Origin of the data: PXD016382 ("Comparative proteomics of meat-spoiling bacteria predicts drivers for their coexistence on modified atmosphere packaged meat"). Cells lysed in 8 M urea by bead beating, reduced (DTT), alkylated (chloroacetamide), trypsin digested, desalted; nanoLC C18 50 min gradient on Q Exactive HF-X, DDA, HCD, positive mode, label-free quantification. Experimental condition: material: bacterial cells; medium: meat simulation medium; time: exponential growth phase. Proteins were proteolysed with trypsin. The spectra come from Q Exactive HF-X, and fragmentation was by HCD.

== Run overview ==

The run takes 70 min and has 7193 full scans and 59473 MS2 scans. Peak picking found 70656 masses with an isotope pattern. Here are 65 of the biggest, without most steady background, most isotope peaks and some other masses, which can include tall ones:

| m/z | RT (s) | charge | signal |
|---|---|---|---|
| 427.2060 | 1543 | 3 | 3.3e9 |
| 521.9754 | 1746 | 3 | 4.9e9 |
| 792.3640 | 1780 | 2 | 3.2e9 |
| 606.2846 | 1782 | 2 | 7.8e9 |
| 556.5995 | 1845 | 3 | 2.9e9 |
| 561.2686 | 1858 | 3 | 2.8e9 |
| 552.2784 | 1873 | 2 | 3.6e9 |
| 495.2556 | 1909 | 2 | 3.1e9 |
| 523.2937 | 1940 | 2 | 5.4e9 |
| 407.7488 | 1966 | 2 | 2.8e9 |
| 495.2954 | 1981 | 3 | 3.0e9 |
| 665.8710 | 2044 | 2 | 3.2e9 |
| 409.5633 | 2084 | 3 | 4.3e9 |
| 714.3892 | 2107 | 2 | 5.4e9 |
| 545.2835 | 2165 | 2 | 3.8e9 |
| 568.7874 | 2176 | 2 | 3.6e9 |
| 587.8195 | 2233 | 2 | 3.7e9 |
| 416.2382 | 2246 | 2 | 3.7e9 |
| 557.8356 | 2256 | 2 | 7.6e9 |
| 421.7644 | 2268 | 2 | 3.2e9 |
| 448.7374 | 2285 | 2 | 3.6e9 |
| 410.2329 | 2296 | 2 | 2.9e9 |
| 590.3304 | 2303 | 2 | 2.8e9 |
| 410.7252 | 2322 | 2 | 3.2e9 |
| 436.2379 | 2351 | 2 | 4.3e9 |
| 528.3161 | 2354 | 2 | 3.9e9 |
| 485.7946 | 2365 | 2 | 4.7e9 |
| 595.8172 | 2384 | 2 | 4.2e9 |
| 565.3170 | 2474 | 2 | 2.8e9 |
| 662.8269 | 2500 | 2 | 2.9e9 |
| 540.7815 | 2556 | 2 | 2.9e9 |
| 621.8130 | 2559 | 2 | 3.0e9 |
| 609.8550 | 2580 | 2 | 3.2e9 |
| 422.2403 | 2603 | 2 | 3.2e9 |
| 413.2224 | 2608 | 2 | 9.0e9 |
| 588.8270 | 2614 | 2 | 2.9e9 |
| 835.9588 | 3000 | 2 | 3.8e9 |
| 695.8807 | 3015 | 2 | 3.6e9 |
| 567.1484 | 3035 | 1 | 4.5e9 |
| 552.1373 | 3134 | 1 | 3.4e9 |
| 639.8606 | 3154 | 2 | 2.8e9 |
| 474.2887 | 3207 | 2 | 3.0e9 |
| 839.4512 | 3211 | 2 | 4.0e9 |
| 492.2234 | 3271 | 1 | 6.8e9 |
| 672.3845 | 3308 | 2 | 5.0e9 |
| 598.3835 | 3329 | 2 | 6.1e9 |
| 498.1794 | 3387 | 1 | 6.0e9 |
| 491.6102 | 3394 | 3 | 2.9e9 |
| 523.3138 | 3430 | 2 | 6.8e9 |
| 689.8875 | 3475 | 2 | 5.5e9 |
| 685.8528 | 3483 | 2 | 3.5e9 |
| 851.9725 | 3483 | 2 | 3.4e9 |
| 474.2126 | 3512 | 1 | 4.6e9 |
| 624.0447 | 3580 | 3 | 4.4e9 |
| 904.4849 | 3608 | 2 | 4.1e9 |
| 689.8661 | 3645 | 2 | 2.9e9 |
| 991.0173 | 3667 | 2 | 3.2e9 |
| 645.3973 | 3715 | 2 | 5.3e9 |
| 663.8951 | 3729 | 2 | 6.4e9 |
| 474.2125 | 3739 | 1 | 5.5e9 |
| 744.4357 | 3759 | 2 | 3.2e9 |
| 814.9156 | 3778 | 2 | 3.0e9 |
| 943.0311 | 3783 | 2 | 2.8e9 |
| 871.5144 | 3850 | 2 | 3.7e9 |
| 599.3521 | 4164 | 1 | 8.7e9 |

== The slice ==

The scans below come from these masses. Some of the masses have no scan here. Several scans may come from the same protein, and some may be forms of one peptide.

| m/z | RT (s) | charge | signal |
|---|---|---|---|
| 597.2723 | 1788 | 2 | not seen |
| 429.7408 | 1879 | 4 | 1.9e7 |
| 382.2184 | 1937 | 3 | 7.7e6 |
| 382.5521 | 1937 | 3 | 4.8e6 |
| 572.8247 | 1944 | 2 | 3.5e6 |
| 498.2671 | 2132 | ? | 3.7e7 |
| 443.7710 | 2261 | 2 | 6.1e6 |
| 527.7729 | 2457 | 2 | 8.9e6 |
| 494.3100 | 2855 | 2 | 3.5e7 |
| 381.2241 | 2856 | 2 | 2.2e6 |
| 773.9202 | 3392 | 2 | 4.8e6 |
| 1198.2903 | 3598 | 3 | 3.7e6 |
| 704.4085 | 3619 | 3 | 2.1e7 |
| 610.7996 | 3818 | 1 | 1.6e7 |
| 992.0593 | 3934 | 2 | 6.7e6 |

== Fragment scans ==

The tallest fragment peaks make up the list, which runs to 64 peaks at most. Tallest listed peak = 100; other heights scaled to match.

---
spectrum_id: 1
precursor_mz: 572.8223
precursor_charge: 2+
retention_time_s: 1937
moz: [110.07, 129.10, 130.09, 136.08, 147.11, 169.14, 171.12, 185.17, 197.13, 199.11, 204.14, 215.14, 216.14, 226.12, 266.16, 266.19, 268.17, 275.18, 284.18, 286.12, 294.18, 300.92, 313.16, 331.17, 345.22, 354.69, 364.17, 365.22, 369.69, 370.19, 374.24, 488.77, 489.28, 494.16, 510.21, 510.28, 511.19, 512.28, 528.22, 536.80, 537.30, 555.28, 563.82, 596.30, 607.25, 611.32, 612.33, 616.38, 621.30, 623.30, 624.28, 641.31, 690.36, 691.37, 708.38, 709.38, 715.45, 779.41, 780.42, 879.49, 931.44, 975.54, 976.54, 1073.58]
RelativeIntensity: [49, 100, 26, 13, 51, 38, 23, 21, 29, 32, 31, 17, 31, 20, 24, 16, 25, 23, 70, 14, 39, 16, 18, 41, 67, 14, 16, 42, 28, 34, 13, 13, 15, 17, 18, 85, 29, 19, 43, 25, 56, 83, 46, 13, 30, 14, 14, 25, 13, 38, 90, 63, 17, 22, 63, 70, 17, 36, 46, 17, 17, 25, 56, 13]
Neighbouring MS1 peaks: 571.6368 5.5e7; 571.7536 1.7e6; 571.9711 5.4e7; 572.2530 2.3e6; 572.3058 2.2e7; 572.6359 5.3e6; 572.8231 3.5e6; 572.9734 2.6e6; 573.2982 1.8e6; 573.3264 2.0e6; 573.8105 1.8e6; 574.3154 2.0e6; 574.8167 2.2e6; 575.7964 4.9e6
Assignments:
147.11  y1 +K
204.14  y2 +G
275.18  y3 +A
374.24  y4 +V
616.38  y6 +LE
715.45  y7 +V
129.10  y1-H2O
130.09  y1-NH3
563.82  parent-H2O²⁺
ID: EGDKVLEVAGK
How sure: 90%
Source protein: Zinc metalloprotease (rseP, A0A7Z8CWX3)
Looks chimeric with: QNNGNIPPVAPTPEHK (3+), giving y2 284.18, b5 528.22, y5 611.32, b6 641.31, y6 708.38, y7 779.41, y9 975.54

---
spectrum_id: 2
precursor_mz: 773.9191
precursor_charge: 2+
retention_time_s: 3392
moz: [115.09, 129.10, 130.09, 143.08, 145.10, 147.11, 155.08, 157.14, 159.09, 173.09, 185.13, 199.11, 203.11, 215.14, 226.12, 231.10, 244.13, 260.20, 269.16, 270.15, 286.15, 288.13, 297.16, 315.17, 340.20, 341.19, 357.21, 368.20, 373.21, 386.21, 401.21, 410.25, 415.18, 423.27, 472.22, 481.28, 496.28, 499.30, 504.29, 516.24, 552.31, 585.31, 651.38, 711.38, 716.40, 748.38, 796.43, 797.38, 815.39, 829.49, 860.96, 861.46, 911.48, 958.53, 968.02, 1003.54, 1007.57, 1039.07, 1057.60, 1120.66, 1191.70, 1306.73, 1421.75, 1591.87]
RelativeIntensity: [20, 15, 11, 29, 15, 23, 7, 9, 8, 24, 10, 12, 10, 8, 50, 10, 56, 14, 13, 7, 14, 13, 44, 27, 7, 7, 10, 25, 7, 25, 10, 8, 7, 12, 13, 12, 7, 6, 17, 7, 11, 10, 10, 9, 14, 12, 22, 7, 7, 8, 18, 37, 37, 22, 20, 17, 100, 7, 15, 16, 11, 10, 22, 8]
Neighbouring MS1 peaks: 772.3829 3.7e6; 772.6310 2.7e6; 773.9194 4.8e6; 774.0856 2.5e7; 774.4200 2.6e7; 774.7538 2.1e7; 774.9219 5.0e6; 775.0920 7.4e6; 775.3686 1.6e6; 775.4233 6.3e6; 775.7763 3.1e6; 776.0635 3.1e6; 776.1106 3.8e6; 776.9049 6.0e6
Assignments:
147.11  y1 +K
716.40  y6
829.49  y7 +I
958.53  y8 +E
1057.60  y9 +V
203.11  b2 +TT
129.10  y1-H2O
130.09  y1-NH3
499.30  y4-H2O
286.15  b3-H2O
159.09  immonium W
ID: TTTWVEIAQEIQK
How sure: 85%
Source protein: Zinc metalloprotease (rseP, A0A7Z8CWX3)

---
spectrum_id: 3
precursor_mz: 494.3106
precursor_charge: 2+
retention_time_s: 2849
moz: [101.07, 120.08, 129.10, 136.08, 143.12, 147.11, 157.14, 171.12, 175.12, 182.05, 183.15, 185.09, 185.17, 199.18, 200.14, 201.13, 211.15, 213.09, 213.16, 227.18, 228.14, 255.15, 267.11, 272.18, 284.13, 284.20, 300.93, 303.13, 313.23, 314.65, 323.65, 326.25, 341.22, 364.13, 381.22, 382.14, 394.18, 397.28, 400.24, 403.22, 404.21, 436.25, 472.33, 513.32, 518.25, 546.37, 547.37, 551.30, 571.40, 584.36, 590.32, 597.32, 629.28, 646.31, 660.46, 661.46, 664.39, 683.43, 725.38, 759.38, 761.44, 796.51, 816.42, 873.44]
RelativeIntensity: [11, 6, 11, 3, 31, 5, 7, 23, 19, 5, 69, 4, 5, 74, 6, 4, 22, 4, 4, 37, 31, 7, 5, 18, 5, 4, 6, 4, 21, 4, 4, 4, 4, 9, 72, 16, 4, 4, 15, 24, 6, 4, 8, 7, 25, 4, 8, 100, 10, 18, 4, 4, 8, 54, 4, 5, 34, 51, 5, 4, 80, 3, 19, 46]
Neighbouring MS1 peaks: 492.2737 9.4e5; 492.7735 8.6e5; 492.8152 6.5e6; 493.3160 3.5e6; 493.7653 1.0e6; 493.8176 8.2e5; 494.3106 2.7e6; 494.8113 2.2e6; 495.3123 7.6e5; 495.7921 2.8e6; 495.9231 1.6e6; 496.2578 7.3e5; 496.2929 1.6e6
Assignments:
175.12  y1 +R
551.30  y5
664.39  y6 +I
761.44  y7 +P
381.22  y7²⁺
227.18  b2 +IL
199.18  a2
228.14  IGG internal
136.08  immonium Y
ID: ILPIGGYVR
How sure: 95%
Source protein: Zinc metalloprotease (rseP, A0A7Z8CWX3)

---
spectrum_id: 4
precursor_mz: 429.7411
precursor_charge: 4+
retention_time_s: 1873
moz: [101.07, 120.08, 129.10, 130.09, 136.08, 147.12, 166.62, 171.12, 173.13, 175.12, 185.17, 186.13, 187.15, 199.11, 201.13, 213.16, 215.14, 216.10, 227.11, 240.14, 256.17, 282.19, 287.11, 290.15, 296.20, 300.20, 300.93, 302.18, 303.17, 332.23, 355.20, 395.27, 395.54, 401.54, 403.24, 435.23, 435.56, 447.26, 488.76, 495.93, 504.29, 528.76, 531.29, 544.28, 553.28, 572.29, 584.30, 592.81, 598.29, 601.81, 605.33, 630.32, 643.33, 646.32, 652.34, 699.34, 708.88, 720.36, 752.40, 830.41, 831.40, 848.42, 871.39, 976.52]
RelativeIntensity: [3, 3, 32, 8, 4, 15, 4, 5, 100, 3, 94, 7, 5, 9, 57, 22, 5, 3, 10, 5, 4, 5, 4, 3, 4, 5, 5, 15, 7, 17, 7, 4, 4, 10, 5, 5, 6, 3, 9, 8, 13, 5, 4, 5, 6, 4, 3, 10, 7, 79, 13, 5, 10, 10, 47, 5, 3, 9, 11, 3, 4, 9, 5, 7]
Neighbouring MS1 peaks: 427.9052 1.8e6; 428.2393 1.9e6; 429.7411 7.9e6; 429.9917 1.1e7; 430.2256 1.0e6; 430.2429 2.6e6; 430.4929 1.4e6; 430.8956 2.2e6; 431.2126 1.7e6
Assignments:
147.12  y1 +K
504.29  y4 +K[+57.0215]DG
605.33  y5 +T
303.17  y5²⁺
720.36  y6 +D
848.42  y7 +Q
976.52  y8 +K
488.76  y8²⁺
553.28  y9²⁺ +E
601.81  y10²⁺ +P
401.54  y10³⁺
652.34  y11²⁺ +T
435.23  y11³⁺
708.88  y12²⁺ +L
752.40  y13²⁺ +S
213.16  b2 +VI
300.20  b3 +S
129.10  y1-H2O
130.09  y1-NH3
186.13  y2-H2O
830.41  y7-H2O
831.40  y7-NH3
544.28  y9-H2O²⁺
592.81  y10-H2O²⁺
643.33  y11-H2O²⁺
282.19  b3-H2O
395.27  b4-H2O
185.17  a2
171.12  TP-CO internal
173.13  IS-CO internal
187.15  LT-CO internal
199.11  TP internal
201.13  IS internal
215.14  LT internal
227.11  PE internal
302.18  SLT internal
355.20  PEK internal
598.29  PEKQD internal
699.34  PEKQDT internal
101.07  immonium Q
435.56  y11³⁺ M+1
ID: VISLTPEKQDTK[+57.0215]DGK
How sure: 65%
Not ruled out: VISLTPEKQDTKD[+57.0215]GK - 10%
Source protein: a variant or close relative of Zinc metalloprotease (rseP, A0A7Z8CWX3), if the peptide is right

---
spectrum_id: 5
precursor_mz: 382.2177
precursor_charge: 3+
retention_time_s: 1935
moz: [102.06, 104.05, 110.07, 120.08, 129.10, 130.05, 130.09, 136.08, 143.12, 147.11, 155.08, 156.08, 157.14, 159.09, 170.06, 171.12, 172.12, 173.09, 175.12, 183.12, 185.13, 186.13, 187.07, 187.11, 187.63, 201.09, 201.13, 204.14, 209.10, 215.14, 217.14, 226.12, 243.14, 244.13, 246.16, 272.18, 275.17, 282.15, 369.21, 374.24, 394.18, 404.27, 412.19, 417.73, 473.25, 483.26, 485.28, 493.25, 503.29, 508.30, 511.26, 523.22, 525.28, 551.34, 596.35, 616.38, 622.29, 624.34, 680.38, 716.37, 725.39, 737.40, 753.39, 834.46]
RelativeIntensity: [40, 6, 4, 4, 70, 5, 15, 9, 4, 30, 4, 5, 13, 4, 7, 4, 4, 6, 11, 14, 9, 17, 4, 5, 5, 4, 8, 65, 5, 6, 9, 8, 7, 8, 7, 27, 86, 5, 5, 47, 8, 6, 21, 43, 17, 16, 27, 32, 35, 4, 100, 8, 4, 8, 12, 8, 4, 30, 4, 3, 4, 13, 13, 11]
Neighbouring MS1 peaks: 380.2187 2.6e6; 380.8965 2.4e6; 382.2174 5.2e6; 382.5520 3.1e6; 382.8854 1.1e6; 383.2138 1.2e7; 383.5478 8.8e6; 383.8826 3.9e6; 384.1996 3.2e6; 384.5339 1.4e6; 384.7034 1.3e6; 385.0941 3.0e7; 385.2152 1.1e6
Same neutral mass as scan 1, in a different charge state and at about the same time. Shared peaks include that scan's y1, y2, y3, y4 and y6.
Assignments:
147.11  y1 +K
204.14  y2 +G
275.17  y3 +A
374.24  y4 +V
187.63  y4²⁺
503.29  y5 +E
616.38  y6 +L
508.30  y10²⁺
187.07  b2 +EG
129.10  y1-H2O
130.09  y1-NH3
186.13  y2-H2O
187.11  y2-NH3
485.28  y5-H2O
412.19  b4-H2O
511.26  b5-H2O
624.34  b6-H2O
753.39  b7-H2O
102.06  a1
143.12  VA-CO internal
171.12  VA internal
215.14  LE-CO internal
243.14  LE internal
244.13  DK internal
ID: EGDKVLEVAGK
How sure: 99%
Source protein: Zinc metalloprotease (rseP, A0A7Z8CWX3)
Looks chimeric with: LAEPGEFTKR (3+), giving y1 175.12, b2 185.13, y3 404.27, y4 551.34, y5 680.38, y6 737.40, y7 834.46

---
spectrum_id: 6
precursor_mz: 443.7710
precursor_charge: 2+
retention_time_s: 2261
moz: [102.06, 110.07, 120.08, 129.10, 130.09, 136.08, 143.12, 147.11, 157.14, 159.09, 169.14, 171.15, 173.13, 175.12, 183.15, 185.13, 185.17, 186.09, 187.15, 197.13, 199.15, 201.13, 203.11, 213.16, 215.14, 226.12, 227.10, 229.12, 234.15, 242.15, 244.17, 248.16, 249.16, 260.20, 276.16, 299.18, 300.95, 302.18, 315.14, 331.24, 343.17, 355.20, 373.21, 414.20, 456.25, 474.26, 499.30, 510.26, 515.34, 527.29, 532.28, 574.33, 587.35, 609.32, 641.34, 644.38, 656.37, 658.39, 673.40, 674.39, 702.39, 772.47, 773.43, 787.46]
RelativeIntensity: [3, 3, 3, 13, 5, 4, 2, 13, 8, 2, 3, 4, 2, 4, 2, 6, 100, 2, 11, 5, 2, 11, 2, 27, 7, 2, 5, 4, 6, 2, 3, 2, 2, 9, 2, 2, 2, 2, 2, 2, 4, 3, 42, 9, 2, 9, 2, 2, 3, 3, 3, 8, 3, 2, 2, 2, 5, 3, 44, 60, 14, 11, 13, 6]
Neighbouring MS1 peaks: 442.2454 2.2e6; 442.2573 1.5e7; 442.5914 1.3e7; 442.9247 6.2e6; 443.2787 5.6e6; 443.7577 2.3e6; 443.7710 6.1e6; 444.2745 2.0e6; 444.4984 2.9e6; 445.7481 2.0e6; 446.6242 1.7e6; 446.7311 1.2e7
Assignments:
147.11  y1 +K
276.16  y2 +E
373.21  y3 +P
474.26  y4 +T
587.35  y5 +L
674.39  y6 +S
787.46  y7 +I
213.16  b2 +VI
129.10  y1-H2O
130.09  y1-NH3
355.20  y3-H2O
456.25  y4-H2O
229.12  y4-NH3²⁺
656.37  y6-H2O
185.17  a2
173.13  IS-CO internal
187.15  LT-CO internal
197.13  LT-H2O internal
201.13  IS internal
215.14  LT internal
227.10  PE internal
102.06  immonium E
ID: VISLTPEK
How sure: 99%
Source protein: a variant or close relative of Zinc metalloprotease (rseP, A0A7Z8CWX3)

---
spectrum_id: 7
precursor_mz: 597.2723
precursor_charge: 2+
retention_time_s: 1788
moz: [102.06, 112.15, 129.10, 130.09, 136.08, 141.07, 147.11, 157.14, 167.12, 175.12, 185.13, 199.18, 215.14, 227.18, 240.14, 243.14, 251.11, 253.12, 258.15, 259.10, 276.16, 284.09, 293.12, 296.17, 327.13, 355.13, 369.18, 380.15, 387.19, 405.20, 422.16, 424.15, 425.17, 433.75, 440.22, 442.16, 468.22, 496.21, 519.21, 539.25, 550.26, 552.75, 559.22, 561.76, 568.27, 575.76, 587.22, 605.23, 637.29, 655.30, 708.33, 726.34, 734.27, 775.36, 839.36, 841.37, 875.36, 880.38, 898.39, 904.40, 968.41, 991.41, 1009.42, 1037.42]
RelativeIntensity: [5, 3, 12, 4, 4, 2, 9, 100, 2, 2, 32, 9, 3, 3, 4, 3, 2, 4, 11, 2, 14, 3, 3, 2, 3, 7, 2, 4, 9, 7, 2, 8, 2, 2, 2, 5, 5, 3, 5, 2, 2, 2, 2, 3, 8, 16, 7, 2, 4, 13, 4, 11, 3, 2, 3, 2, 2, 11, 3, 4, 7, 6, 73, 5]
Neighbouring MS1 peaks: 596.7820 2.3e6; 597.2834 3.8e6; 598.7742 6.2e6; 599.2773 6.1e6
Assignments:
147.11  y1 +K
276.16  y2 +E
355.13  b3 +[-17.0265]-QEN
468.22  b4 +L
130.09  y1-NH3
258.15  y2-H2O
327.13  a3
ID: [-17.0265]-QENLM[+15.9949]MTAEK
How sure: 15%
Not ruled out: [-17.0265]-QENLMM[+15.9949]TAEK - 10%
Source protein: Crp/Fnr family transcriptional regulator (RAK27_02105, A0AAW9JYP4), if the peptide is right

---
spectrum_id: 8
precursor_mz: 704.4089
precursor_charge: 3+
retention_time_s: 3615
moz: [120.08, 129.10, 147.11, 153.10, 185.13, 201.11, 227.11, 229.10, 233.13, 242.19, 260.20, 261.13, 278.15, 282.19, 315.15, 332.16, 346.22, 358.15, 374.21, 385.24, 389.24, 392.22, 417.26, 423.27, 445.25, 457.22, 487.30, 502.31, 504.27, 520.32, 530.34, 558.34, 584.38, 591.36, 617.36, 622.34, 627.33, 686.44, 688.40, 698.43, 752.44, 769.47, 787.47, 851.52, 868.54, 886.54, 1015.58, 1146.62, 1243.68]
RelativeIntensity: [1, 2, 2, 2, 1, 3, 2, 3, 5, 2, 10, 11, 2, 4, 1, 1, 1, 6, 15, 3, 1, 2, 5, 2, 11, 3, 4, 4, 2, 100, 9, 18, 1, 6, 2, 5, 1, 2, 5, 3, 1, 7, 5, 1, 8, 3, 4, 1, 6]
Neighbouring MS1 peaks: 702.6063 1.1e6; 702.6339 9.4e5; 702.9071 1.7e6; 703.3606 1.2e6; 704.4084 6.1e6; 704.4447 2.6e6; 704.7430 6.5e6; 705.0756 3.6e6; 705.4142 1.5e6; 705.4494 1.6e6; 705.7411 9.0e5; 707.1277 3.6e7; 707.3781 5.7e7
Assignments:
147.11  y1 +K
389.24  y3 +LE
504.27  y4 +D
617.36  y5 +L
688.40  y6 +A
787.47  y7 +V
886.54  y8 +V
1015.58  y9 +E
1146.62  y10 +M
1243.68  y11 +P
622.34  y11²⁺
584.38  b5
698.43  b6 +N
769.47  b7 +A
385.24  b7²⁺
868.54  b8 +V
129.10  y1-H2O
752.44  b7-NH3
851.52  b8-NH3
ID: KTQLLNAVPMEVVALDLEK
How sure: 98%
Source protein: Zinc metalloprotease (rseP, A0A7Z8CWX3)

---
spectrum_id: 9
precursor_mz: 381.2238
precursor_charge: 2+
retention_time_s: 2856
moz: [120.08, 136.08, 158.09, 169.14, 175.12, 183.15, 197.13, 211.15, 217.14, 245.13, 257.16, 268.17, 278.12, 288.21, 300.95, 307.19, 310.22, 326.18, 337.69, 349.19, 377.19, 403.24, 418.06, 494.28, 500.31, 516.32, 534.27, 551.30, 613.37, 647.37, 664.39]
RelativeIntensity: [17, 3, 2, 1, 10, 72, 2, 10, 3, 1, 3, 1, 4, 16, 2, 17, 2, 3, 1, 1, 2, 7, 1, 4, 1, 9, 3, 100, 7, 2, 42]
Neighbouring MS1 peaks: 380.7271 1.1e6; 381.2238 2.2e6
Compared with scan 3, this peptide measures about 226.17 Da lighter. The two peak together, so the shorter may have broken off the longer in the ion source. The peaks in common include scan 3's y1, y5 and y6.
Assignments:
175.12  y1 +R
494.28  y4 +GYV
551.30  y5 +G
664.39  y6 +I
211.15  b2 +PI
268.17  b3 +G
158.09  y1-NH3
257.16  y2-NH3
534.27  y5-NH3
183.15  a2
278.12  GGY internal
377.19  GGYV internal
136.08  immonium Y
ID: PIGGYVR
How sure: 95%
Source protein: Zinc metalloprotease (rseP, A0A7Z8CWX3)

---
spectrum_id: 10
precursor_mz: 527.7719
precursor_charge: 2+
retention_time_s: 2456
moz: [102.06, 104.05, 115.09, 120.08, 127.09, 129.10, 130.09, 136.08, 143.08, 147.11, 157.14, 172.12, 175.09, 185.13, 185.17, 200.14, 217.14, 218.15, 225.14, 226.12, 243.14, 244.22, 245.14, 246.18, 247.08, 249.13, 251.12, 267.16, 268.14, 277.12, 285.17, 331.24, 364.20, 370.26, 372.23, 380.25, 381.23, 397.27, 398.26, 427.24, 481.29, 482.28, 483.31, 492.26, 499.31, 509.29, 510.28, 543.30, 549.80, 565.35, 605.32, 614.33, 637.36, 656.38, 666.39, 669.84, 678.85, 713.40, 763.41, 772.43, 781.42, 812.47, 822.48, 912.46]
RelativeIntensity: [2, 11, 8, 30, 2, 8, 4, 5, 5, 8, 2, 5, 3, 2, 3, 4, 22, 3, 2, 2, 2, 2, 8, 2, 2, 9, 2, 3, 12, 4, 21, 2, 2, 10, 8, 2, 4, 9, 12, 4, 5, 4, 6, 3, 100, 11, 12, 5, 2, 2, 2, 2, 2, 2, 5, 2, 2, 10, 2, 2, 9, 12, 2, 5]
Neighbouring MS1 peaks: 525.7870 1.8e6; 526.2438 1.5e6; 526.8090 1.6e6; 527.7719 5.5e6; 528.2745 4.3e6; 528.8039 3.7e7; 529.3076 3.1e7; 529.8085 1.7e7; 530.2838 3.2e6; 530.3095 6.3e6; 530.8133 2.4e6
Assignments:
147.11  y1 +K
218.15  y2 +A
331.24  y3 +I
565.35  y5 +SF
666.39  y6 +T
781.42  y7 +D
912.46  y8 +M
143.08  b2 +AA
129.10  y1-H2O
130.09  y1-NH3
200.14  y2-H2O
763.41  y7-H2O
115.09  a2
104.05  immonium M
120.08  immonium F
ID: AAMDTSFIAK
How sure: 99%
Source protein: Zinc metalloprotease (rseP, A0A7Z8CWX3)

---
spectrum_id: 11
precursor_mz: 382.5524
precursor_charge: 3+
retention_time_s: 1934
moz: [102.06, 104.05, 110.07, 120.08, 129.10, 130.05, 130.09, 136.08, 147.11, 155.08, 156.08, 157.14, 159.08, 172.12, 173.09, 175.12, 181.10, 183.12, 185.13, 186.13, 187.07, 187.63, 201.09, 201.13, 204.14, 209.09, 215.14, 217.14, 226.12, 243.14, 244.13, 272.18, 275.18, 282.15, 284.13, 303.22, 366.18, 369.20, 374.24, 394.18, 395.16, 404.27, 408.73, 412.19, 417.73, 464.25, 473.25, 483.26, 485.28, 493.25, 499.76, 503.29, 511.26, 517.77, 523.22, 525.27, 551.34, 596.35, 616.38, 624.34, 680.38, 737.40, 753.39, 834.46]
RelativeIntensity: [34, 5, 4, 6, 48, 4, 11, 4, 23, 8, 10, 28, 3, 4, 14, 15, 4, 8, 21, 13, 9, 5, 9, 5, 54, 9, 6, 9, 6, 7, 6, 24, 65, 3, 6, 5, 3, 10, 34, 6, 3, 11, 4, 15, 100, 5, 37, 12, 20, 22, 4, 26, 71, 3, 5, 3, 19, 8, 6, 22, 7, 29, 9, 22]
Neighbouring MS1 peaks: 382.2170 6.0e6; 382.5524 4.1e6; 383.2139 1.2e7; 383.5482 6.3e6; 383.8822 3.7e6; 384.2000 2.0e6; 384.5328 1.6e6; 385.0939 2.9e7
Assignments:
147.11  y1 +K
204.14  y2 +G
275.18  y3 +A
374.24  y4 +V
187.63  y4²⁺
503.29  y5 +E
616.38  y6 +L
187.07  b2 +EG
499.76  b10²⁺
129.10  y1-H2O
130.09  y1-NH3
186.13  y2-H2O
485.28  y5-H2O
412.19  b4-H2O
511.26  b5-H2O
624.34  b6-H2O
753.39  b7-H2O
102.06  a1
159.08  a2
215.14  LE-CO internal
243.14  LE internal
244.13  DK internal
ID: EGDKVLEVAGK as its M+1 isotope
How sure: 99%
Source protein: Zinc metalloprotease (rseP, A0A7Z8CWX3)

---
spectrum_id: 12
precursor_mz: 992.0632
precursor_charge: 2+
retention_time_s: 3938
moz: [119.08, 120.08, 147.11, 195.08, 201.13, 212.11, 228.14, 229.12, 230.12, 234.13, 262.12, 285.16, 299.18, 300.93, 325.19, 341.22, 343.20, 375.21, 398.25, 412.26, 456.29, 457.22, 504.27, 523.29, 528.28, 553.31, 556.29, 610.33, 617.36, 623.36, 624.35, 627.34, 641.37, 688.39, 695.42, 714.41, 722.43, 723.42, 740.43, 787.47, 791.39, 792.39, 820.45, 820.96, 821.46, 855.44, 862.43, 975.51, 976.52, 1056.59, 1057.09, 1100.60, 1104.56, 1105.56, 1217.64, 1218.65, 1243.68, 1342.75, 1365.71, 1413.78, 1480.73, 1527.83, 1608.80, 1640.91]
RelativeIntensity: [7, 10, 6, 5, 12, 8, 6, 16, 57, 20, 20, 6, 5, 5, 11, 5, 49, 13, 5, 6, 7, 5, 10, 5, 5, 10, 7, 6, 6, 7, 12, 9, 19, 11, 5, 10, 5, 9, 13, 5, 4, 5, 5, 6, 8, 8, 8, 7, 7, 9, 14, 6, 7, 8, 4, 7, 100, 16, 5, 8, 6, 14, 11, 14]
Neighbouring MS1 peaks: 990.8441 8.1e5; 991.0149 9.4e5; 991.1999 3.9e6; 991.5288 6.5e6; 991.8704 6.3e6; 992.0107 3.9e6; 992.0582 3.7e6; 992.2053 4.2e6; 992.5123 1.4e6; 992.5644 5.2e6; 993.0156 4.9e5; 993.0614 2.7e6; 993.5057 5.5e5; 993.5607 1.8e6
Compared with scan 8, this peptide measures about 128.09 Da lighter. Recurring here: that scan's y1, y4, y5, y6, y7 and y11. Shifted by that mass: that scan's b5 to 456.29 (b4 here), b7 to 641.37 (b6 here), b8 to 740.43 (b7 here).
Assignments:
147.11  y1 +K
504.27  y4 +DLE
617.36  y5 +L
688.39  y6 +A
787.47  y7 +V
1243.68  y11
1342.75  y12 +V
1413.78  y13 +A
1527.83  y14 +N
1640.91  y15 +L
820.96  y15²⁺
230.12  b2 +TQ
343.20  b3 +L
456.29  b4 +L
641.37  b6 +NA
740.43  b7 +V
212.11  b2-H2O
325.19  b3-H2O
553.31  b5-NH3
623.36  b6-H2O
624.35  b6-NH3
722.43  b7-H2O
723.42  b7-NH3
201.13  EV-CO internal
228.14  LN internal
229.12  EV internal
285.16  NAV internal
299.18  LNA internal
341.22  LLN internal
398.25  LNAV internal
412.26  LLNA internal
457.22  VPME internal
556.29  PMEVV internal
821.46  y15²⁺ M+1
ID: TQLLNAVPMEVVALDLEK
How sure: 99%
Source protein: Zinc metalloprotease (rseP, A0A7Z8CWX3)
Looks chimeric with: NFLGADFLELATDEEAVK (2+), giving b2 262.12, b3 375.21, y7 791.39, y8 862.43, y9 975.51, y10 1104.56, y11 1217.64

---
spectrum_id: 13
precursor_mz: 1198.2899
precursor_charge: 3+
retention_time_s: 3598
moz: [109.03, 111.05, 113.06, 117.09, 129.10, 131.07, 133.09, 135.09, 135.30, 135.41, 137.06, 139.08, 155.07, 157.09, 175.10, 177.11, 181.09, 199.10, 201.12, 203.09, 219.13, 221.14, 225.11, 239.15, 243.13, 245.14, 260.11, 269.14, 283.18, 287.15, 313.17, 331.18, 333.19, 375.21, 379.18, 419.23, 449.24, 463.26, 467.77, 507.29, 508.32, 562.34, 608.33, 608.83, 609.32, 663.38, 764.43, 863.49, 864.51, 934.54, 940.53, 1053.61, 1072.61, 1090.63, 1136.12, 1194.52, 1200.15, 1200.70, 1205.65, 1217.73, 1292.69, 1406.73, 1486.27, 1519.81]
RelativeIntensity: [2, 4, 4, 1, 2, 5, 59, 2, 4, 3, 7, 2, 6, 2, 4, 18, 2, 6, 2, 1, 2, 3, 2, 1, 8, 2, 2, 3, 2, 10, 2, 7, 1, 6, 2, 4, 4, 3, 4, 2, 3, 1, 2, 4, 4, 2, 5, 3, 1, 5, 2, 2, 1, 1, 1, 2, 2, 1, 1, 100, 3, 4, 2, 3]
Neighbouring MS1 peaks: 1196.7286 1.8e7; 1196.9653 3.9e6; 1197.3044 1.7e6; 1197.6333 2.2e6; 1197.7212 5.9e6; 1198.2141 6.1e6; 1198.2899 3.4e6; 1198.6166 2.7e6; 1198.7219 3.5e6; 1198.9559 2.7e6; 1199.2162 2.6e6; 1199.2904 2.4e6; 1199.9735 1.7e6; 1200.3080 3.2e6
Assignments:
449.24  y4
663.38  y6 +TI
764.43  y7 +T
863.49  y8 +V
1090.63  y10 +NL
1205.65  y11 +D
1292.69  y12 +S
1406.73  y13 +N
1519.81  y14 +I
203.09  b2 +MA
260.11  b3 +G
1194.52  b11
129.10  y1-H2O
1072.61  y10-H2O
ID: MAGFGEEETEIKPGMPVGLVINSDNLVTTINTSK as its M+1 isotope
How sure: 90%
Source protein: Zinc metalloprotease (rseP, A0A7Z8CWX3)

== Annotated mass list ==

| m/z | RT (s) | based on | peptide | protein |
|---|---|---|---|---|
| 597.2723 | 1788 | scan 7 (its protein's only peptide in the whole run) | [-17.0265]-QENLM[+15.9949]MTAEK (only a guess) | Crp/Fnr family transcriptional regulator (A0AAW9JYP4), if the peptide is right (rests on one peptide) |
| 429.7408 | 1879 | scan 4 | VISLTPEKQDTK[+57.0215]DGK (uncertain) | a variant or close relative of rseP, if the peptide is right |
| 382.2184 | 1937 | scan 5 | EGDKVLEVAGK | rseP |
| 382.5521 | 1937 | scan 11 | EGDKVLEVAGK as its M+1 isotope | rseP |
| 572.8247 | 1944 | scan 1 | EGDKVLEVAGK | rseP |
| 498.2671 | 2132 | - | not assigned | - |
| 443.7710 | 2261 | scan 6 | VISLTPEK | a variant or close relative of rseP |
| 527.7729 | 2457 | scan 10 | AAMDTSFIAK | rseP |
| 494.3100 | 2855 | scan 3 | ILPIGGYVR | rseP |
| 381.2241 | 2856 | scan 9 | PIGGYVR | rseP |
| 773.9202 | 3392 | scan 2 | TTTWVEIAQEIQK | rseP |
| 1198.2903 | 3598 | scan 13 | MAGFGEEETEIKPGMPVGLVINSDNLVTTINTSK as its M+1 isotope | rseP |
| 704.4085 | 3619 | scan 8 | KTQLLNAVPMEVVALDLEK | rseP |
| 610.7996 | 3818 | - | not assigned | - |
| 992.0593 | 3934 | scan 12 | TQLLNAVPMEVVALDLEK | rseP |

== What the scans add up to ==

- Scans 1, 2, 3, 5, 6, 8, 9, 10, 11, 12 and 13: 9 peptides of Zinc metalloprotease (rseP, A0A7Z8CWX3) or of its close relatives. Scan 4 may belong here too.